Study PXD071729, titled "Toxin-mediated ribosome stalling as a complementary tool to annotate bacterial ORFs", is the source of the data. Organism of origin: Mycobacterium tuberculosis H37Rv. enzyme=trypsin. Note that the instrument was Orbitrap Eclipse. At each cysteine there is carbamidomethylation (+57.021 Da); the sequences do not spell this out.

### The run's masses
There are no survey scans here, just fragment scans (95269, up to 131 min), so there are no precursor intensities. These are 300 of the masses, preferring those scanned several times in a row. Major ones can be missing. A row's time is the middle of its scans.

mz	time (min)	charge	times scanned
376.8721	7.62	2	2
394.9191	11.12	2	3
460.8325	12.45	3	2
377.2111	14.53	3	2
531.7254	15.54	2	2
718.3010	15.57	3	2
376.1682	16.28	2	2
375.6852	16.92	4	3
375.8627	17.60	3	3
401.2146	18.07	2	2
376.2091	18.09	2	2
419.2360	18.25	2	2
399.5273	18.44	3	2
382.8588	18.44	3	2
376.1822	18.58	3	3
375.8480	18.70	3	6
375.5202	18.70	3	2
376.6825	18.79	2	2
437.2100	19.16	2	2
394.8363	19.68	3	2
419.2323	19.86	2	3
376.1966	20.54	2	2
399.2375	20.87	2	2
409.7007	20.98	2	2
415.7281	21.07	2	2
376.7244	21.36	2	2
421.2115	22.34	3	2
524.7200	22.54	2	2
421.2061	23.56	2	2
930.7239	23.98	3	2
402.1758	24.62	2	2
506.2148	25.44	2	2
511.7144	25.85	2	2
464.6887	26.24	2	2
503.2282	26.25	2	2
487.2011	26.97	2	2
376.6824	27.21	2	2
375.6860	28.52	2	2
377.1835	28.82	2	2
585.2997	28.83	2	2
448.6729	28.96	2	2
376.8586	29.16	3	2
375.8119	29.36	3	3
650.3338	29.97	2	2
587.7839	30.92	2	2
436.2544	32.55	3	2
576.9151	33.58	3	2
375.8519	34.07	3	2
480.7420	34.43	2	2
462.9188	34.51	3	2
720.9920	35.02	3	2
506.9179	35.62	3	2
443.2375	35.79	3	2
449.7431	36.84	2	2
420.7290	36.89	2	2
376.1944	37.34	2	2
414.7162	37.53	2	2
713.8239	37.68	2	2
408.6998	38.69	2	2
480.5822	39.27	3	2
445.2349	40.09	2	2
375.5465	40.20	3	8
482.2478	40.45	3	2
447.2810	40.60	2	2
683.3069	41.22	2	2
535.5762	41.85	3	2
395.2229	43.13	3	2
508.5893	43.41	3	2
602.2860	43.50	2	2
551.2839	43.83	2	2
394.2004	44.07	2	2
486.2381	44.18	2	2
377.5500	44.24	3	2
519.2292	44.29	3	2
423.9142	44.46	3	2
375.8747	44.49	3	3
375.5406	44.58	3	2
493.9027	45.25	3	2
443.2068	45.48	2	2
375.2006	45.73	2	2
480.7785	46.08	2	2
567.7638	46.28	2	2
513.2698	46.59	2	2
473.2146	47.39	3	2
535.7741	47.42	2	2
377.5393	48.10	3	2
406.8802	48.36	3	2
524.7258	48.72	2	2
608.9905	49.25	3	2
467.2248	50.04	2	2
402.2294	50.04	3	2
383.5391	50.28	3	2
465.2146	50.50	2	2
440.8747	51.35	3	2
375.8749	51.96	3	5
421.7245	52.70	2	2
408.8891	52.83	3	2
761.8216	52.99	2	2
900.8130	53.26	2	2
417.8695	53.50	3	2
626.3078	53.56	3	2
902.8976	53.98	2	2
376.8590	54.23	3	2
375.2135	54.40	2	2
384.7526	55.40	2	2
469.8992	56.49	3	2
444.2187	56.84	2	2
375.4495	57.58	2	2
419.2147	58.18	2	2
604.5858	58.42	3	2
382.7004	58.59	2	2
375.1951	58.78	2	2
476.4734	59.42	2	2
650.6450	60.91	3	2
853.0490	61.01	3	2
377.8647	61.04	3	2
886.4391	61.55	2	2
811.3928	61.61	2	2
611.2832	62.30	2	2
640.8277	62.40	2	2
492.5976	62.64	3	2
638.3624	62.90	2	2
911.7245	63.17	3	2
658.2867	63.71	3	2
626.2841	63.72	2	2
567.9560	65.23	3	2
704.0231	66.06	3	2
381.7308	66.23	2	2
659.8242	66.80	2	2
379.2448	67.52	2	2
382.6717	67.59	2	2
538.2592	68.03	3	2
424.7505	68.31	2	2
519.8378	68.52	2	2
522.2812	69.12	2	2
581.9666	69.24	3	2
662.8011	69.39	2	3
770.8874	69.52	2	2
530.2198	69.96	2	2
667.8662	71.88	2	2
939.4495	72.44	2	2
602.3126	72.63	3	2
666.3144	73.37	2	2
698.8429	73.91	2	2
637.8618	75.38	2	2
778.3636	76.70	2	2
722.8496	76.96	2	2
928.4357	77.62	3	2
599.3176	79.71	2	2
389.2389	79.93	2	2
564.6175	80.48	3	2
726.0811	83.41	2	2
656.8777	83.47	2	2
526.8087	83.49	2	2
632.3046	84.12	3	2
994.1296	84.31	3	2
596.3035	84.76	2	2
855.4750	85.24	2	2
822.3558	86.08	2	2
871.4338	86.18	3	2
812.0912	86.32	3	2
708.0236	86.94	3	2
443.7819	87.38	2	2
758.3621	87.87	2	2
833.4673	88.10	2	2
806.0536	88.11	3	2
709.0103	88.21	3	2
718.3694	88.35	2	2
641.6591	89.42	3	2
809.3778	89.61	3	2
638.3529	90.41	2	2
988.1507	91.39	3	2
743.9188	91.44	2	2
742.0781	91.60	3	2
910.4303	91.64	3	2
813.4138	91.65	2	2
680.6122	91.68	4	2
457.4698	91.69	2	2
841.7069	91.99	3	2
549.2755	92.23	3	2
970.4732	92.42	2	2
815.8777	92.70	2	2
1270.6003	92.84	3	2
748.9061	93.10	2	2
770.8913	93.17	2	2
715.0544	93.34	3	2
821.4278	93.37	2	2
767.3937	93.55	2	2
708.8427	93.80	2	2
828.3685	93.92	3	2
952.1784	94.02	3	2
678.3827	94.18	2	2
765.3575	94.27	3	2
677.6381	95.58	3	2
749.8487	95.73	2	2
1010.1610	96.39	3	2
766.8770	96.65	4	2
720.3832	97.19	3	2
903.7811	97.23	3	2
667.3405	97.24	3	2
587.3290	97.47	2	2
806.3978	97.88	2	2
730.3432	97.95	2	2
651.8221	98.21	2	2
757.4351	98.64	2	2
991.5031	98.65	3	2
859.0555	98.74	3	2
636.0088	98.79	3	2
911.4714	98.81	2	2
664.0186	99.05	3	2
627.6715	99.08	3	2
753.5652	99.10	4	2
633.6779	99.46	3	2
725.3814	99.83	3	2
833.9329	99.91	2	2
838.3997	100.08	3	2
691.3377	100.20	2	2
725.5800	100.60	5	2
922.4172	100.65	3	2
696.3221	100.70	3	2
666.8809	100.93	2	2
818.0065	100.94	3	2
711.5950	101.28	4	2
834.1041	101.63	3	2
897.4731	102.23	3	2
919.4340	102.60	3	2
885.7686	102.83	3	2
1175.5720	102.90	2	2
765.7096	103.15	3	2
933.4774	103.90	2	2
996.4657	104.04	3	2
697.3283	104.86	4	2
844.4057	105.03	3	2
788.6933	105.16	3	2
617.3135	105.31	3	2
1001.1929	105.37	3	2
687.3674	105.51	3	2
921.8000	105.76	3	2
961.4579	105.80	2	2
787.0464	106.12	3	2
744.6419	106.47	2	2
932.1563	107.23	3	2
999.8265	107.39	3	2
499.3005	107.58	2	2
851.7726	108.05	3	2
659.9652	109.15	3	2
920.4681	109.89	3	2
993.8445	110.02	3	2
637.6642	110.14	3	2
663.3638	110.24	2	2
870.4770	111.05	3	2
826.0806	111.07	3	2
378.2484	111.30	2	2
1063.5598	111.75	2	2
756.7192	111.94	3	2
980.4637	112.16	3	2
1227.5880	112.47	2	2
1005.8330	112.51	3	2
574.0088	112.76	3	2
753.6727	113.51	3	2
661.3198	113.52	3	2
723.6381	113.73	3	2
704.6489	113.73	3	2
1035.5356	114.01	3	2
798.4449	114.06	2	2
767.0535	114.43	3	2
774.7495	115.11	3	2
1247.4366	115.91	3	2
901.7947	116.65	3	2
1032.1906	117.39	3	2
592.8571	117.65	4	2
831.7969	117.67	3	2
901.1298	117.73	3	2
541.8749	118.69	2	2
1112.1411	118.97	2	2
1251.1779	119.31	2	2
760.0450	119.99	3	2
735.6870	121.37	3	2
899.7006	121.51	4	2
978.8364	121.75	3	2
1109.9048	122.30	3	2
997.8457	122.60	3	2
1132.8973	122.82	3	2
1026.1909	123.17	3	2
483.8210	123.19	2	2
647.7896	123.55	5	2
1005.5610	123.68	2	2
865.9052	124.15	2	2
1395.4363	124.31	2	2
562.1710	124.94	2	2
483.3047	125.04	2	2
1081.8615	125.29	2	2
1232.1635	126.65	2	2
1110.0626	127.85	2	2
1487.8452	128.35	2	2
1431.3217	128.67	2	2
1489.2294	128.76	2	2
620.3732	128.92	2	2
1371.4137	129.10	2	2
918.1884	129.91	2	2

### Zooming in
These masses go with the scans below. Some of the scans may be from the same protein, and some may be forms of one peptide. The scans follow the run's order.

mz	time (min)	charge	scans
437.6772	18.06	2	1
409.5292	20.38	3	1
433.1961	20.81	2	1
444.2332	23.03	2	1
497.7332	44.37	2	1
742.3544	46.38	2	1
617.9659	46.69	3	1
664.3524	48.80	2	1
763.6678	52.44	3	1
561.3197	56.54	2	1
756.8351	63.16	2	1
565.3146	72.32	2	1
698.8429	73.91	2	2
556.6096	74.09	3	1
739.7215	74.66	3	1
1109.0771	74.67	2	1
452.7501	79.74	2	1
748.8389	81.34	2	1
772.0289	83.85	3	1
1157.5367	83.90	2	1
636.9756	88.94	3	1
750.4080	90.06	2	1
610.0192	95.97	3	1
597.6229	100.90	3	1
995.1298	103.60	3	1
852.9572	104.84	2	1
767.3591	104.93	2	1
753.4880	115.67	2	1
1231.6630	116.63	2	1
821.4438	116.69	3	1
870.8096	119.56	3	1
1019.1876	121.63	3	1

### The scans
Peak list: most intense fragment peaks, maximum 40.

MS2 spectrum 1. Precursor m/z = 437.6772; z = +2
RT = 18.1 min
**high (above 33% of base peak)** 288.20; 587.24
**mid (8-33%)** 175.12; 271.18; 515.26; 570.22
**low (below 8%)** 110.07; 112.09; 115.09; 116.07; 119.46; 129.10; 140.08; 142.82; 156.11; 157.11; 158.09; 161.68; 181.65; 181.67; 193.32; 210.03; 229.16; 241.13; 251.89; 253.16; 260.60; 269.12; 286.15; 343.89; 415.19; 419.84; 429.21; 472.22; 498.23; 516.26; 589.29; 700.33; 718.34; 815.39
Matched peaks: none made
Match: no reliable match

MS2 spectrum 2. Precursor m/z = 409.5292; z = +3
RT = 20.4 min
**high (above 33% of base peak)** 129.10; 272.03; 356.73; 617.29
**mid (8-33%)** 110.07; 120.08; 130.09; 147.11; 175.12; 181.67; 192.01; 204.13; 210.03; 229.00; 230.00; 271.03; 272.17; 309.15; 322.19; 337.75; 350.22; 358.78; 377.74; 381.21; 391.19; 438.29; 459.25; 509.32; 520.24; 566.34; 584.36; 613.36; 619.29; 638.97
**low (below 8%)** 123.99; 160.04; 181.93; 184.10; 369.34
Matched peaks: none made
Match: unknown

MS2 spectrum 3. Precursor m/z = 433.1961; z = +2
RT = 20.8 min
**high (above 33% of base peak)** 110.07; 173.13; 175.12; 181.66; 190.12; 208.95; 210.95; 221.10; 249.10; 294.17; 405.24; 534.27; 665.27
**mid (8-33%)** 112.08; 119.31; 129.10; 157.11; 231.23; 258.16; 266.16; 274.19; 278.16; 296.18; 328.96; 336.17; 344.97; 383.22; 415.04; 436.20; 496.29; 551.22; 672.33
Matched peaks: 175.12 [y1], 436.20 [y3], 551.22 [y4], 665.27 [y5], 157.11 [y1-H2O], 258.16 [y2-H2O], 173.13 [a2]
Match: SLNDCTR
ID confidence: leaning

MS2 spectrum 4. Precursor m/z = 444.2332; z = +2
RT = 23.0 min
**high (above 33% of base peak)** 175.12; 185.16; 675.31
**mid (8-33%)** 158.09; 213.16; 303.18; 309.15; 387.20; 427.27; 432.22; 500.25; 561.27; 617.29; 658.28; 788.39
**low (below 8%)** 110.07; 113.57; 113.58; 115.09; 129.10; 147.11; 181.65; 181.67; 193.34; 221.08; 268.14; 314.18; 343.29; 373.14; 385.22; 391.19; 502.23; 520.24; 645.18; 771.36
Matched peaks: 175.12 [y1], 303.18 [y2], 432.22 [y3], 561.27 [y4], 675.31 [y5], 788.39 [y6], 213.16 [b2], 158.09 [y1-NH3], 658.28 [y5-NH3], 771.36 [y6-NH3], 185.16 [a2], 373.14 [internal NEE]
Match: VLNEEQR
ID confidence: confident
Probable second peptide in the scan: DRLDPDR, 2+, precursor 443.72. Ions: 385.22 [b3], 387.20 [y3], 500.25 [b4], 502.23 [y4]

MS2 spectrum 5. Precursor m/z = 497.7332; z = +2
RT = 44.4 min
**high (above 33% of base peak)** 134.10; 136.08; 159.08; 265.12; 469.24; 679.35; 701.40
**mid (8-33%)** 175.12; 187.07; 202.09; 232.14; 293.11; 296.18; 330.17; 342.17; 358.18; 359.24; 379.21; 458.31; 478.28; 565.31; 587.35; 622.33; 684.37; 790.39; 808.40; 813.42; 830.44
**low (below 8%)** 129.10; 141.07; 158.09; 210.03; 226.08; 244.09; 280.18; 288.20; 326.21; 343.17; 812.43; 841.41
Matched peaks: 175.12 [y1], 232.14 [y2], 379.21 [y3], 478.28 [y4], 565.31 [y5], 622.33 [y6], 679.35 [y7], 808.40 [y8], 187.07 [b2], 158.09 [y1-NH3], 790.39 [y8-H2O], 159.08 [a2], 226.08 [internal EGG-H2O], 244.09 [internal EGG]
Match: DAEGGSVFGR
ID confidence: confident
Probable second peptide in the scan: YENEVALR, 2+, precursor 497.25. Ions: 288.20 [y2], 293.11 [b2], 359.24 [y3], 458.31 [y4], 587.35 [y5], 701.40 [y6], 830.44 [y7]

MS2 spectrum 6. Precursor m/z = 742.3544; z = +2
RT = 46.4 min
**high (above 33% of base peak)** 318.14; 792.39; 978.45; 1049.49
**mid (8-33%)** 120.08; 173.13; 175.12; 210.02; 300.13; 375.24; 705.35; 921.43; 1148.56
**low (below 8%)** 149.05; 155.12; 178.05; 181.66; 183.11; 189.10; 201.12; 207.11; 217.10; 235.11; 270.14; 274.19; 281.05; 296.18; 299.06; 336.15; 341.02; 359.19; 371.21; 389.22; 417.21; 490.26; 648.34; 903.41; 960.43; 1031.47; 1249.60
Matched peaks: 175.12 [y1], 274.19 [y2], 375.24 [y3], 490.26 [y4], 648.34 [y6], 705.35 [y7], 792.39 [y8], 921.43 [y9], 978.45 [y10], 1049.49 [y11], 1148.56 [y12], 1249.60 [y13], 235.11 [b2], 336.15 [b3], 903.41 [y9-H2O], 960.43 [y10-H2O], 1031.47 [y11-H2O], 217.10 [b2-H2O], 318.14 [b3-H2O], 417.21 [b4-H2O], 207.11 [a2], 173.13 [internal TV-CO], 183.11 [internal TV-H2O], 201.12 [internal TV], 359.19 [internal STVA], 120.08 [imm(F)]
Match: FSTVAGESGSADTVR
ID confidence: confident

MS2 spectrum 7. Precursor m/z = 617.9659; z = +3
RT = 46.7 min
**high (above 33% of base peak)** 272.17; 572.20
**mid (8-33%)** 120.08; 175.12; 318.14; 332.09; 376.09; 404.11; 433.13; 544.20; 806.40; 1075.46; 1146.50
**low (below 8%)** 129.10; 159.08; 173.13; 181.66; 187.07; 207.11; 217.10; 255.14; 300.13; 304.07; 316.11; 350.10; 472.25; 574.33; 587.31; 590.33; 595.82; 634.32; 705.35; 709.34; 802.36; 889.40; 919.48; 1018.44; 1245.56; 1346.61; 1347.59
Matched peaks: 175.12 [y1], 272.17 [y2], 1346.61 [y13], 709.34 [y14^2], 255.14 [y2-NH3], 217.10 [b2-H2O], 318.14 [b3-H2O], 207.11 [a2], 472.25 [internal DTVR], 120.08 [imm(F)]
Match: FSTVAGESGSADTVRDPR
ID confidence: tentative

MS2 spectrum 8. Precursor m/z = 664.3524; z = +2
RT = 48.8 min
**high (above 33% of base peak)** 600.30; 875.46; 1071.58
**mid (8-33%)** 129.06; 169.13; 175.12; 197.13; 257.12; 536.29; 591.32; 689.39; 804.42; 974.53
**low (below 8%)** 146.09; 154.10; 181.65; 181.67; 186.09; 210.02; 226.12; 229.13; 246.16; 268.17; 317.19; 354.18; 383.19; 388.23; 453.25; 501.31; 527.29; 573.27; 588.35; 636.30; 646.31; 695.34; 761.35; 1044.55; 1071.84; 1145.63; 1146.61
Matched peaks: 175.12 [y1], 246.16 [y2], 317.19 [y3], 388.23 [y4], 588.35 [y6], 689.39 [y7], 804.42 [y8], 875.46 [y9], 974.53 [y10], 1071.58 [y11], 536.29 [y11^2], 129.06 [b2], 257.12 [b3], 354.18 [b4], 453.25 [b5], 527.29 [y11-H2O^2], 591.32 [y12-H2O^2], 229.13 [a3], 169.13 [internal PV-CO], 186.09 [internal GQ], 197.13 [internal PV], 226.12 [internal QP], 268.17 [internal PVA], 383.19 [internal PVAD]
Match: AGQPVADTSLAAAR
ID confidence: confident

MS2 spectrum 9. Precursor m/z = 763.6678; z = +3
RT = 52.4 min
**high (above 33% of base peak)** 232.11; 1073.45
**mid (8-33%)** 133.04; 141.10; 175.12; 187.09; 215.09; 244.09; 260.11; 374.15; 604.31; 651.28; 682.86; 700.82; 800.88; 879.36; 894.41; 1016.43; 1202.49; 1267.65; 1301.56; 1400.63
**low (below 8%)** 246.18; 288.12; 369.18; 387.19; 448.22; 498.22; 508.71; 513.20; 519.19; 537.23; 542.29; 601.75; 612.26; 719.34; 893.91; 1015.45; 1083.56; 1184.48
Matched peaks: 175.12 [y1], 448.22 [y4], 604.31 [y6], 719.34 [y7], 879.36 [y8], 1016.43 [y9], 508.71 [y9^2], 1073.45 [y10], 537.23 [y10^2], 1202.49 [y11], 601.75 [y11^2], 1301.56 [y12], 651.28 [y12^2], 1400.63 [y13], 700.82 [y13^2], 800.88 [y15^2], 893.91 [y17^2], 1015.45 [y19^2], 260.11 [b2], 374.15 [b3], 1184.48 [y11-H2O], 133.04 [a1], 232.11 [a2], 244.09 [internal NE], 288.12 [internal GET], 387.19 [internal GETV], 894.41 [y17^2 isotope]
Match: CVNEGETVVVEGHCDGVSADR
ID confidence: confident

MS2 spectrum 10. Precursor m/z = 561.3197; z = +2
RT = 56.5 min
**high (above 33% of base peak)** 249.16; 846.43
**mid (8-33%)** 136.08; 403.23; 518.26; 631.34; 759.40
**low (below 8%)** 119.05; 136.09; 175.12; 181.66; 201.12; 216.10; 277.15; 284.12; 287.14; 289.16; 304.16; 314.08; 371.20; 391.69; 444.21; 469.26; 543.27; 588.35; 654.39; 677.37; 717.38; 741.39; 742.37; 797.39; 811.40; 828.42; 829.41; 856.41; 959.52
Matched peaks: 175.12 [y1], 654.39 [y6], 469.26 [y9^2]
Match: LAPGEPAIPTR
ID confidence: fairly confident
Probable second peptide in the scan: YISQIDVER, 2+, precursor 561.79. Ions: 277.15 [b2], 304.16 [y2], 403.23 [y3], 518.26 [y4], 631.34 [y5], 759.40 [y6], 846.43 [y7], 959.52 [y8]

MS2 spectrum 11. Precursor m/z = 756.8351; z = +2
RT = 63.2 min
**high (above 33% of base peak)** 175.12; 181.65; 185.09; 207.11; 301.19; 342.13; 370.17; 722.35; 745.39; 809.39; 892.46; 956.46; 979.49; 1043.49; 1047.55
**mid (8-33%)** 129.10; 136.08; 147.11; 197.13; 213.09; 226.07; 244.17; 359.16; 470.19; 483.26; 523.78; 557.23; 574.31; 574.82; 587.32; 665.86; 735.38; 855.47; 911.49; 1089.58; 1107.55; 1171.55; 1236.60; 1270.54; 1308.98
Matched peaks: 175.12 [y1], 722.35 [y6], 809.39 [y7], 956.46 [y8], 1043.49 [y9], 1171.55 [y10], 213.09 [b2], 342.13 [b3], 470.19 [b4], 557.23 [b5], 745.39 [y7-CH4SO], 892.46 [y8-CH4SO], 979.49 [y9-CH4SO], 1107.55 [y10-CH4SO], 1236.60 [y11-CH4SO], 185.09 [a2]
Match: DPEQSFSATDLM[+15.9949]R
ID confidence: confident

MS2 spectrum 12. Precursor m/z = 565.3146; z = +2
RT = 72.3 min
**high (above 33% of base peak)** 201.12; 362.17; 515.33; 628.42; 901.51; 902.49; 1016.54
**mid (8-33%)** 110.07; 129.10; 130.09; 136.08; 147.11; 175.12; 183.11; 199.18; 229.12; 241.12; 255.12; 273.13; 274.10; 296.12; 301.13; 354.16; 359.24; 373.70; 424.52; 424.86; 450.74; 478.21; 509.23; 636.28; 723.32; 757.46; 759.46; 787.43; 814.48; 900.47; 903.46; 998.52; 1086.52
Matched peaks: 175.12 [y1], 359.24 [y3], 515.33 [y5], 628.42 [y6], 757.46 [y7], 814.48 [y8], 901.51 [y9], 1016.54 [y10], 229.12 [b2], 998.52 [y10-H2O], 201.12 [a2], 274.10 [internal SGE]
Match: IDSGELGVLAR
ID confidence: confident

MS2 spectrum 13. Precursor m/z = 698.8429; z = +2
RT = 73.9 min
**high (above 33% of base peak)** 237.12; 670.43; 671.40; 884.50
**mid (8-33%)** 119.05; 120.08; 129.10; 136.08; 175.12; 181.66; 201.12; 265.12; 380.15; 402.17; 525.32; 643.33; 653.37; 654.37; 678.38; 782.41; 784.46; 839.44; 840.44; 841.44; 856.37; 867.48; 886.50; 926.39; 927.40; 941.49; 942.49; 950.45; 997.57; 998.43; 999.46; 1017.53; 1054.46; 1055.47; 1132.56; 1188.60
Matched peaks: 175.12 [y1], 670.43 [y6], 886.50 [y8], 1017.53 [y9], 1132.56 [y10], 265.12 [b2], 380.15 [b3], 237.12 [a2], 136.08 [imm(Y)]
Match: TYDMTDPTIIAR
ID confidence: fairly confident

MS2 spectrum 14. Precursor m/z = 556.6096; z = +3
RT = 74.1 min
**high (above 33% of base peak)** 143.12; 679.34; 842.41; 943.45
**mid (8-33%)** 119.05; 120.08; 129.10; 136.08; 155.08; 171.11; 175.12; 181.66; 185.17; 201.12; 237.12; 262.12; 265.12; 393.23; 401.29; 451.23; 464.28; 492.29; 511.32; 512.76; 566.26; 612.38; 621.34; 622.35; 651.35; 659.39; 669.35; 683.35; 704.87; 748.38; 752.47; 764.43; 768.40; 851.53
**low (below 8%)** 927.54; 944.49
Matched peaks: 175.12 [y1], 393.23 [y3], 492.29 [y4], 621.34 [y5], 768.40 [y6], 669.35 [y11^2], 704.87 [y12^2], 748.38 [y13^2], 120.08 [imm(F)]
Match: DGSANRPTTFEVFAR
ID confidence: confident
Probable second peptide in the scan: AVTYIDFER, 2+, precursor 557.28. Ions: 171.11 [b2], 451.23 [y3], 566.26 [y4], 679.34 [y5], 842.41 [y6], 943.45 [y7]

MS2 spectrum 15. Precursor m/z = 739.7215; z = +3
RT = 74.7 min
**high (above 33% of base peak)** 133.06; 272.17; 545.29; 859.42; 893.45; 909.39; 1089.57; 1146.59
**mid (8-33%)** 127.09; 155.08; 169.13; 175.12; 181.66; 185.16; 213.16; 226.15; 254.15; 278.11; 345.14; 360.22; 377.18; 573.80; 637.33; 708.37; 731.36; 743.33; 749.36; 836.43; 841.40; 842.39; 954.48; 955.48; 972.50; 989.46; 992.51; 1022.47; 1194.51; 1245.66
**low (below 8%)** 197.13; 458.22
Matched peaks: 360.22 [y4], 637.33 [y6], 708.37 [y7], 836.43 [y8], 893.45 [y9], 992.51 [y10], 1089.57 [y11], 545.29 [y11^2], 1146.59 [y12], 573.80 [y12^2], 1245.66 [y13], 213.16 [b2], 731.36 [b7], 859.42 [b9], 972.50 [b10], 841.40 [b9-H2O], 842.39 [b9-NH3], 954.48 [b10-H2O], 955.48 [b10-NH3], 185.16 [a2], 127.09 [internal GP-CO], 155.08 [internal GP], 169.13 [internal PV-CO], 197.13 [internal PV], 254.15 [internal VGP], 278.11 [internal NY], 377.18 [internal YAAA]
Match: LVNTSSEAGLVGPVGQANYAAAK
ID confidence: confident
Probable second peptide in the scan: ASADLLCYAQDPR, 2+, precursor 740.35. Ions: 175.12 [y1], 272.17 [y2], 345.14 [b4], 458.22 [b5], 749.36 [y6], 909.39 [y7], 1022.47 [y8]

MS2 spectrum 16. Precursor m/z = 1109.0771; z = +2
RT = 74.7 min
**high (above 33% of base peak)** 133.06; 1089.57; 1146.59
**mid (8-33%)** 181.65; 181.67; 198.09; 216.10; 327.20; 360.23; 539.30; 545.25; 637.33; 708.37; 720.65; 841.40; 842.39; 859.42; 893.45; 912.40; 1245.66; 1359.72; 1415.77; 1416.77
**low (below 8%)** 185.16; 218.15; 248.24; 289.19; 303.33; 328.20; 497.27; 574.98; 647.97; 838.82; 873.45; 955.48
The same neutral mass as scan 15, in a different charge state and at about the same time. Shared peaks include scan 15's b9, y4, y6, y7, y9, y11, y12 and y13.
Matched peaks: 218.15 [y2], 289.19 [y3], 360.23 [y4], 637.33 [y6], 708.37 [y7], 893.45 [y9], 1089.57 [y11], 1146.59 [y12], 1245.66 [y13], 1415.77 [y15], 327.20 [b3], 859.42 [b9], 497.27 [b5-H2O], 841.40 [b9-H2O], 842.39 [b9-NH3], 955.48 [b10-NH3], 185.16 [a2], 198.09 [internal NT-H2O], 216.10 [internal NT], 1416.77 [y15 isotope]
Match: LVNTSSEAGLVGPVGQANYAAAK
ID confidence: confident

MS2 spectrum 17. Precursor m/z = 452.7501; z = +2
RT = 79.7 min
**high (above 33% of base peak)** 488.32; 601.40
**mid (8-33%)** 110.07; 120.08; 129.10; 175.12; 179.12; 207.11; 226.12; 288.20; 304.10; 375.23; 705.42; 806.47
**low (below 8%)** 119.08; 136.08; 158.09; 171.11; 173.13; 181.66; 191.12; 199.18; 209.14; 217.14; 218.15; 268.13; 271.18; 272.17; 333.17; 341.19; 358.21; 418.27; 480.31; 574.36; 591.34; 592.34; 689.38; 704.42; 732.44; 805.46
Matched peaks: 175.12 [y1], 288.20 [y2], 375.23 [y3], 488.32 [y4], 601.40 [y5], 732.44 [y6], 304.10 [b3], 158.09 [y1-NH3], 271.18 [y2-NH3], 358.21 [y3-NH3]
Match: DGMIISLR
ID confidence: confident

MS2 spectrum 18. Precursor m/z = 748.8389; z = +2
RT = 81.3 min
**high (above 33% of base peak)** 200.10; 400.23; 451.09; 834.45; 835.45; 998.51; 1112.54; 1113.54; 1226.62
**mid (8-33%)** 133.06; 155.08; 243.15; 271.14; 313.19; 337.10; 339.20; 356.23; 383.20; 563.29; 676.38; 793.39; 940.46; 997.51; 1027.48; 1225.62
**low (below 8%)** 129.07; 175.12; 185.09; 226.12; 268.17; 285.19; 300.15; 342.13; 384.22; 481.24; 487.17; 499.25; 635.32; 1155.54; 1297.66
Against scan 11, this peptide measures about 15.99 Da lighter. The peaks in common include that scan's b3 and y1. Moved by the same mass: that scan's y7 to 793.39, y8 to 940.46, y9 to 1027.48, y10 to 1155.54.
Matched peaks: 175.12 [y1], 635.32 [y5], 793.39 [y7], 940.46 [y8], 1027.48 [y9], 1155.54 [y10], 342.13 [b3], 185.09 [a2]
Match: DPEQSFSATDLMR
ID confidence: fairly confident
Probable second peptide in the scan: AGAALDYSALYPAGR, 2+, precursor 748.38. Ions: 129.07 [b2], 200.10 [b3], 271.14 [b4], 400.23 [y4], 499.25 [b6], 563.29 [y5], 676.38 [y6], 834.45 [y8], 997.51 [y9], 1112.54 [y10], 1225.62 [y11]

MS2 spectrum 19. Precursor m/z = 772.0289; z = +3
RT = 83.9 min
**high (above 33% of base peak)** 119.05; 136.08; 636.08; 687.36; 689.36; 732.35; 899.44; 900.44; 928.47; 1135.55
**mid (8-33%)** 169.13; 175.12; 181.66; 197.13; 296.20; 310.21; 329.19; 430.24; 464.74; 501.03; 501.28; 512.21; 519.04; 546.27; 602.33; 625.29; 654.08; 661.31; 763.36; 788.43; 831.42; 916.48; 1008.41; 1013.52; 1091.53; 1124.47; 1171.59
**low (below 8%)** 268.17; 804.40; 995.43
Matched peaks: 175.12 [y1], 329.19 [y3], 430.24 [y4], 501.28 [y5], 661.31 [y6], 732.35 [y7], 831.42 [y8], 928.47 [y9], 464.74 [y9^2], 1091.53 [y10], 546.27 [y10^2], 995.43 [b9], 1124.47 [b10], 268.17 [internal PVA], 136.08 [imm(Y)]
Match: EYSDTQSLAEVYPVACATPGR
ID confidence: confident

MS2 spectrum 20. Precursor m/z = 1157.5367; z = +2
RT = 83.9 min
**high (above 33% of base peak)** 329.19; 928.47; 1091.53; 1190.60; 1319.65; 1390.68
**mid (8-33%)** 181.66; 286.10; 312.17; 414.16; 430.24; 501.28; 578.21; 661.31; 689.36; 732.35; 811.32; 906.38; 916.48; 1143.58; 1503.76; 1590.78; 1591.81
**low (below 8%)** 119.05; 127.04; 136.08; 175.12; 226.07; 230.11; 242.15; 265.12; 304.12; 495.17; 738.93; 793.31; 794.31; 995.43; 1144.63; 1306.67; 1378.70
Same neutral mass as scan 19, at another charge and at about the same time. Shared peaks include scan 19's y1, y3, y4, y5, y6, y7, y9 and y10.
Matched peaks: 175.12 [y1], 329.19 [y3], 430.24 [y4], 501.28 [y5], 661.31 [y6], 732.35 [y7], 928.47 [y9], 1091.53 [y10], 1190.60 [y11], 1319.65 [y12], 1390.68 [y13], 1503.76 [y14], 495.17 [b4], 811.32 [b7], 995.43 [b9], 312.17 [y3-NH3], 578.21 [b5-H2O], 793.31 [b7-H2O], 906.38 [b8-H2O], 265.12 [a2], 230.11 [internal TQ], 286.10 [internal SDT-H2O], 304.12 [internal SDT], 136.08 [imm(Y)]
Match: EYSDTQSLAEVYPVACATPGR
ID confidence: confident

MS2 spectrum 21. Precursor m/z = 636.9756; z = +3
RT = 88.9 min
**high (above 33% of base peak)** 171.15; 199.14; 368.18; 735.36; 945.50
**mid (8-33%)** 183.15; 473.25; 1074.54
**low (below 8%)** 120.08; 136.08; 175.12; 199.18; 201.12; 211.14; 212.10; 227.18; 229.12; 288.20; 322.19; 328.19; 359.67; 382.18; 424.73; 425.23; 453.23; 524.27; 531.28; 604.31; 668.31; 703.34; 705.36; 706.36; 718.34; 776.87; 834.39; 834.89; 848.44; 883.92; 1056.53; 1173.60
Matched peaks: 175.12 [y1], 288.20 [y2], 703.34 [y12^2], 776.87 [y13^2], 834.39 [y14^2], 883.92 [y15^2], 120.08 [imm(F)], 136.08 [imm(Y)], 834.89 [y14^2 isotope]
Match: AAVDFALDRDDYGPDLR
ID confidence: fairly confident
Probable second peptide in the scan: VVEPLPNAMFR, 2+, precursor 636.84. Ions: 199.14 [b2], 322.19 [y2], 328.19 [b3], 453.23 [y3], 524.27 [y4], 735.36 [y6], 848.44 [y7], 945.50 [y8], 1074.54 [y9]

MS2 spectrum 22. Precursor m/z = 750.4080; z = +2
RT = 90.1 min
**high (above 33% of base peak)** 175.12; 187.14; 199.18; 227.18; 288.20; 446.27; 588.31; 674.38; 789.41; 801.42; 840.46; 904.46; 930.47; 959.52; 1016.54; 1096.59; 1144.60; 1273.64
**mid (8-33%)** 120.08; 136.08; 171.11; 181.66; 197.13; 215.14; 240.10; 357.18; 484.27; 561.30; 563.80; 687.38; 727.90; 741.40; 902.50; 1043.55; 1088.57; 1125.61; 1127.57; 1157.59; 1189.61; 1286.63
Matched peaks: 175.12 [y1], 288.20 [y2], 446.27 [y4], 561.30 [y5], 674.38 [y6], 789.41 [y7], 902.50 [y8], 959.52 [y9], 1016.54 [y10], 1144.60 [y11], 1273.64 [y12], 227.18 [b2], 484.27 [b4], 1127.57 [y11-NH3], 563.80 [y11-H2O^2], 199.18 [a2], 741.40 [precursor-H2O^2], 171.11 [internal GL]
Match: LLEQGGLDLDASLR
ID confidence: confident
Probable second peptide in the scan: TLENLENVANDIR, 2+, precursor 750.89. Ions: 215.14 [b2], 588.31 [y5], 687.38 [y6], 801.42 [y7], 930.47 [y8], 1043.55 [y9], 1157.59 [y10], 1286.63 [y11]

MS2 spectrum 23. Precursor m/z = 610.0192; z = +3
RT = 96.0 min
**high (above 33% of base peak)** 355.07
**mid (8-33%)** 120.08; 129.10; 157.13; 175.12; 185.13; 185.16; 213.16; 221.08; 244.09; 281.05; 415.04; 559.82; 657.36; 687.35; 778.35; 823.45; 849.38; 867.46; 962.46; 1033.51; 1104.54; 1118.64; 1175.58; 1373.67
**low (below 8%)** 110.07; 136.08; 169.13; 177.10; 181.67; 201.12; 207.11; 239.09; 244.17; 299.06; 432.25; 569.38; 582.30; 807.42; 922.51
Matched peaks: 175.12 [y1], 582.30 [y5], 823.45 [y8], 922.51 [y9], 1118.64 [y11], 559.82 [y11^2], 185.13 [b2], 157.13 [a2], 110.07 [imm(H)]
Match: AIVESPLPVVGAINGHVR
ID confidence: fairly confident

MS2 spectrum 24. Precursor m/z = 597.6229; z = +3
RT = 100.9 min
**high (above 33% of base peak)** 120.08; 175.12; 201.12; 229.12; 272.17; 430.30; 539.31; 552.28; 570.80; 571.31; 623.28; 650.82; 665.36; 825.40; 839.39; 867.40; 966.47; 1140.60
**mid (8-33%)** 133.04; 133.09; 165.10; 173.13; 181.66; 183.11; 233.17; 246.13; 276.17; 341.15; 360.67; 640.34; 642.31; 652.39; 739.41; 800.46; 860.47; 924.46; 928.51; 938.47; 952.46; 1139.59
Matched peaks: 175.12 [y1], 276.17 [y2], 552.28 [y4], 665.36 [y5], 825.40 [y6], 924.46 [y7], 623.28 [b5], 360.67 [b6^2], 867.40 [b7], 966.47 [b8], 938.47 [a8], 120.08 [imm(F)], 133.04 [imm(C(cam))]
Match: TRYDSPFVCIFETR
ID confidence: confident

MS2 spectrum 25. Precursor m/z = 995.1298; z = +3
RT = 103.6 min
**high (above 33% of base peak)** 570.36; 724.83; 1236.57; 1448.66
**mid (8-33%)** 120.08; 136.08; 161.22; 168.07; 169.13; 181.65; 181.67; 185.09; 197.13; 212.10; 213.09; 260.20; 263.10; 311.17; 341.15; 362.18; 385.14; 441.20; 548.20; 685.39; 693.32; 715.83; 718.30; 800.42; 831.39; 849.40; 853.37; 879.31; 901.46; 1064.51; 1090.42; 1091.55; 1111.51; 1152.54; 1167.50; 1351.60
Matched peaks: 260.20 [y2], 570.36 [y5], 685.39 [y6], 800.42 [y7], 901.46 [y8], 1236.57 [y11], 1351.60 [y12], 1448.66 [y13], 724.83 [y13^2], 849.40 [b8], 715.83 [y13-H2O^2], 441.20 [b4-H2O], 831.39 [b8-H2O], 169.13 [internal PV-CO], 185.09 [internal PD-CO], 197.13 [internal PV], 212.10 [internal PN], 213.09 [internal PD], 263.10 [internal FD], 311.17 [internal PNV], 385.14 [internal PDGD], 548.20 [internal PDGDY], 120.08 [imm(F)], 136.08 [imm(Y)]
Match: EEISAYGVFDVEPVPDGDYTDDPNVLK
ID confidence: fairly confident

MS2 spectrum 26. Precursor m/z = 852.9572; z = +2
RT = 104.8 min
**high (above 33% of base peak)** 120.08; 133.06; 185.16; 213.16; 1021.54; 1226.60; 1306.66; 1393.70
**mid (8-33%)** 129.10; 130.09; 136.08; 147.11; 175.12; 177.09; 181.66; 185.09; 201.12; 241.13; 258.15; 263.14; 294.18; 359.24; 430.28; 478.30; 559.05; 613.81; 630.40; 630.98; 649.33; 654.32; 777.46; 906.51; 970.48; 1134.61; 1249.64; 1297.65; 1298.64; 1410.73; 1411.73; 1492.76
Matched peaks: 175.12 [y1], 359.24 [y3], 430.28 [y4], 630.40 [y6], 777.46 [y7], 906.51 [y8], 1021.54 [y9], 1134.61 [y10], 1249.64 [y11], 1306.66 [y12], 1393.70 [y13], 1492.76 [y14], 213.16 [b2], 185.16 [a2], 201.12 [internal SI], 120.08 [imm(F)]
Match: IVVSGDLDEFSIAALR
ID confidence: fairly confident

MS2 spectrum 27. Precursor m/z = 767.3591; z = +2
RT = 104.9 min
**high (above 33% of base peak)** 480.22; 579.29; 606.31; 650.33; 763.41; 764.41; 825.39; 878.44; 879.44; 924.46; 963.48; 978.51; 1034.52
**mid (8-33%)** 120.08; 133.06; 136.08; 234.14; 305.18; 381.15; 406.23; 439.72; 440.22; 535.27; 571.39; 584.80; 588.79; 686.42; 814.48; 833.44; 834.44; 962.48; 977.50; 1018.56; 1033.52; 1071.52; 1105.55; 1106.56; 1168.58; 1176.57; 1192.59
Matched peaks: 825.39 [y6], 924.46 [y7], 1071.52 [y8], 1168.58 [y9], 584.80 [y9^2], 120.08 [imm(F)], 136.08 [imm(Y)]
Match: YDSPFVCIFETR
ID confidence: fairly confident
Probable second peptide in the scan: DGAHVVAIDVESAAENLAETASK, 3+, precursor 766.38. Ions: 234.14 [y2], 305.18 [y3], 381.15 [b4], 406.23 [y4], 480.22 [b5], 535.27 [y5], 579.29 [b6], 606.31 [y6], 650.33 [b7], 763.41 [b8], 833.44 [y8], 878.44 [b9], 962.48 [y9], 977.50 [b10], 1033.52 [y10]

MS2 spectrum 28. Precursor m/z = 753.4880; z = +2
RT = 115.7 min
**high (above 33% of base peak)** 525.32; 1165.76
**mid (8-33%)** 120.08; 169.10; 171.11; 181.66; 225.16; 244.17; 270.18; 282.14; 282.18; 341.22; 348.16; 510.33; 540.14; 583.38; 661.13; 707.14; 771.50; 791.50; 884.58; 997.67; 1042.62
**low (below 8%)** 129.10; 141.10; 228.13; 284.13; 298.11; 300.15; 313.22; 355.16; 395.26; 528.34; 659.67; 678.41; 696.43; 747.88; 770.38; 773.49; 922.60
Matched peaks: 244.17 [y2], 771.50 [y7], 884.58 [y8], 997.67 [y9], 1165.76 [y11], 583.38 [y11^2], 171.11 [b2], 270.18 [b3], 341.22 [b4], 129.10 [y1-H2O], 313.22 [a4], 228.13 [internal GVA], 282.18 [internal PAI], 395.26 [internal PAII]
Match: IGVAPAIISLTLLPK
ID confidence: confident

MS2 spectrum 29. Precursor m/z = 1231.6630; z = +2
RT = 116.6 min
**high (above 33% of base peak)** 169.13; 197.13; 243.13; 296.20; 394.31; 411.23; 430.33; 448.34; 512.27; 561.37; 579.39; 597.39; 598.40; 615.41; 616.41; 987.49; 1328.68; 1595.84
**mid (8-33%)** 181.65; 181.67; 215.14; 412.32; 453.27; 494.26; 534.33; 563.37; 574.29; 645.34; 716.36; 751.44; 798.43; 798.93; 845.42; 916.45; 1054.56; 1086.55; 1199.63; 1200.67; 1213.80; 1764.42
Matched peaks: 574.29 [y6], 645.34 [y7], 716.36 [y8], 845.42 [y9], 916.45 [y10], 987.49 [y11], 1086.55 [y12], 1199.63 [y13], 1328.68 [y14], 1595.84 [y17], 798.43 [y17^2], 243.13 [b2], 453.27 [b4], 534.33 [b5-H2O], 215.14 [a2], 296.20 [internal PVV], 411.23 [internal PVVD], 512.27 [internal PVVDT], 798.93 [y17^2 isotope]
Match: ELLPVVDTPGIELVAAEAAAAGAER
ID confidence: confident

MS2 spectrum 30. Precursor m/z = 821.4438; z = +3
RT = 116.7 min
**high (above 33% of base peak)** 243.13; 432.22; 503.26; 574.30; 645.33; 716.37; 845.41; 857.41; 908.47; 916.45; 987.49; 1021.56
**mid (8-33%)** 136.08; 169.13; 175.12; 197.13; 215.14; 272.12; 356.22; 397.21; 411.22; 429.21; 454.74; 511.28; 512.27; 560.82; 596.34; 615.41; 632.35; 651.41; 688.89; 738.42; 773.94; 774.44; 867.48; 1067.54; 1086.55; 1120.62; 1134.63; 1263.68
Same neutral mass as scan 29, in a different charge state and at about the same time. Recurring here: scan 29's b2, y6, y7, y8, y9, y10, y11 and y12.
Matched peaks: 175.12 [y1], 432.22 [y4], 503.26 [y5], 574.30 [y6], 645.33 [y7], 716.37 [y8], 845.41 [y9], 916.45 [y10], 987.49 [y11], 1086.55 [y12], 243.13 [b2], 356.22 [b3], 651.41 [b6], 867.48 [b8], 1021.56 [b10], 1134.63 [b11], 1263.68 [b12], 215.14 [a2], 169.13 [internal PV-CO], 197.13 [internal PV], 272.12 [internal AAE], 397.21 [internal PGIE], 411.22 [internal PVVD], 512.27 [internal PVVDT]
Match: ELLPVVDTPGIELVAAEAAAAGAER
ID confidence: confident

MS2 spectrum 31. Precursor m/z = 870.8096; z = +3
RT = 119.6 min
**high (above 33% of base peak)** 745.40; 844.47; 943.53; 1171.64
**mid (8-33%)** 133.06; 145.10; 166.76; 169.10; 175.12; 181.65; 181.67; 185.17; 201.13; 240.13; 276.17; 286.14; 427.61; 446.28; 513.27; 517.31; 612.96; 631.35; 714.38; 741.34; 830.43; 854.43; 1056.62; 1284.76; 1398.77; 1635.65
Matched peaks: 175.12 [y1], 276.17 [y2], 446.28 [y4], 517.31 [y5], 631.35 [y6], 745.40 [y7], 844.47 [y8], 943.53 [y9], 1056.62 [y10], 1171.64 [y11], 1398.77 [y14], 714.38 [b7], 854.43 [b9-H2O], 145.10 [a2], 286.14 [internal GLD]
Match: ATADELLASAVGLGGLDIVVNNAGITR
ID confidence: fairly confident

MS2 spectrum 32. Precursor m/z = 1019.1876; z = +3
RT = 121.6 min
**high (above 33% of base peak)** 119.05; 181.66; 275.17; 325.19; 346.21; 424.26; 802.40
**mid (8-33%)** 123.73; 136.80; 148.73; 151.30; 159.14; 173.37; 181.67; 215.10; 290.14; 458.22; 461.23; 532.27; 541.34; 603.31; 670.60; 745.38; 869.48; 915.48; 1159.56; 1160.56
Matched peaks: 275.17 [y3], 346.21 [y4], 461.23 [y5], 532.27 [y6], 603.31 [y7], 745.38 [y9], 802.40 [y10], 915.48 [y11], 1159.56 [y13], 541.34 [b6], 869.48 [b9], 325.19 [b4-H2O], 424.26 [b5-H2O], 215.10 [internal DV], 1160.56 [y13 isotope]
Match: LGATVVVNDVASALDASDVVDEIGAAAADAGAK
ID confidence: fairly confident

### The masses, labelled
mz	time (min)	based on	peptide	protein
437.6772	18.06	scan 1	unlabelled	-
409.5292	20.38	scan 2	unlabelled	-
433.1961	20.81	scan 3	SLNDCTR (uncertain)	Conserved protein (O53319), if the peptide is right
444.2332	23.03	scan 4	VLNEEQR	CAT of Bos taurus, a contaminant
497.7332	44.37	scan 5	DAEGGSVFGR	chsB1
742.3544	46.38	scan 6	FSTVAGESGSADTVR	CAT of Bos taurus, a contaminant
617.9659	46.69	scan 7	FSTVAGESGSADTVRDPR (uncertain)	CAT of Bos taurus, a contaminant, if the peptide is right
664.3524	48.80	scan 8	AGQPVADTSLAAAR	pncB1
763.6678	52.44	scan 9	CVNEGETVVVEGHCDGVSADR	SnoaL-like domain-containing protein (P96818)
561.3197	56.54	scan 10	LAPGEPAIPTR	pncB1
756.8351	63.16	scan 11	DPEQSFSATDLM[+15.9949]R	chsB1
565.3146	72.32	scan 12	IDSGELGVLAR	pncB1
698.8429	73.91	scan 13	TYDMTDPTIIAR	Conserved protein (O53319)
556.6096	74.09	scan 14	DGSANRPTTFEVFAR	pncB1
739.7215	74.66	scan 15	LVNTSSEAGLVGPVGQANYAAAK	chsB1
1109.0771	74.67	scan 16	LVNTSSEAGLVGPVGQANYAAAK	chsB1
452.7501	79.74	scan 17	DGMIISLR	SnoaL-like domain-containing protein (P96818)
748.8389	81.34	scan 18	DPEQSFSATDLMR	chsB1
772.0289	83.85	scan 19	EYSDTQSLAEVYPVACATPGR	SnoaL-like domain-containing protein (P96818)
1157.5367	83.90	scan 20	EYSDTQSLAEVYPVACATPGR	SnoaL-like domain-containing protein (P96818)
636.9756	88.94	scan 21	AAVDFALDRDDYGPDLR	galU
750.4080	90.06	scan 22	LLEQGGLDLDASLR	xseB
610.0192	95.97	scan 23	AIVESPLPVVGAINGHVR	echA7
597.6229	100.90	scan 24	TRYDSPFVCIFETR	SnoaL-like domain-containing protein (P96818)
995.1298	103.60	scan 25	EEISAYGVFDVEPVPDGDYTDDPNVLK	galU
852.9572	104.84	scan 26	IVVSGDLDEFSIAALR	pncB1
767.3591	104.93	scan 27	YDSPFVCIFETR	SnoaL-like domain-containing protein (P96818)
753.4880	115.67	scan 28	IGVAPAIISLTLLPK	echA7
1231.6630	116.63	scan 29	ELLPVVDTPGIELVAAEAAAAGAER	galU
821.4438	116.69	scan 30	ELLPVVDTPGIELVAAEAAAAGAER	galU
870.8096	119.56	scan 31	ATADELLASAVGLGGLDIVVNNAGITR	chsB1
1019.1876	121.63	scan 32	LGATVVVNDVASALDASDVVDEIGAAAADAGAK	chsB1

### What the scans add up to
- Scans 4 and 6: 2 peptides of Catalase (CAT, P00432, Bos taurus), a common contaminant. These scans cover residues 113-127 and 450-456 of its 527 residues. Scan 7 may belong here too.
- Scans 5, 11, 15, 16, 18, 31 and 32: 5 peptides of Hydroxyacyl-CoA dehydrogenase ChsB1 (chsB1, O53547). These scans cover residues 43-75, 87-113, 153-185 and 304-316 of its 317 residues.
- Scans 8, 10, 12, 14 and 26: 5 peptides of Nicotinate phosphoribosyltransferase pncB1 (pncB1, P9WJI9). These scans cover residues 38-52, 273-283, 299-314, 404-417 and 434-444 of its 448 residues.
- Scans 9, 17, 19, 20, 24 and 27: 5 peptides of SnoaL-like domain-containing protein (Rv0141c, P96818). These scans cover residues 72-135 of its 136 residues.
- Scans 21, 25, 29 and 30: 3 peptides of UTP--glucose-1-phosphate uridylyltransferase (galU, O05576). These scans cover residues 33-57, 171-197 and 278-294 of its 306 residues.
- Scans 23 and 28: 2 peptides of Probable enoyl-CoA hydratase EchA7 (Enoyl hydrase) (Unsaturated acyl-CoA hydratase) (Crotonase) (echA7, P71540). These scans cover residues 97-114 and 142-156 of its 269 residues.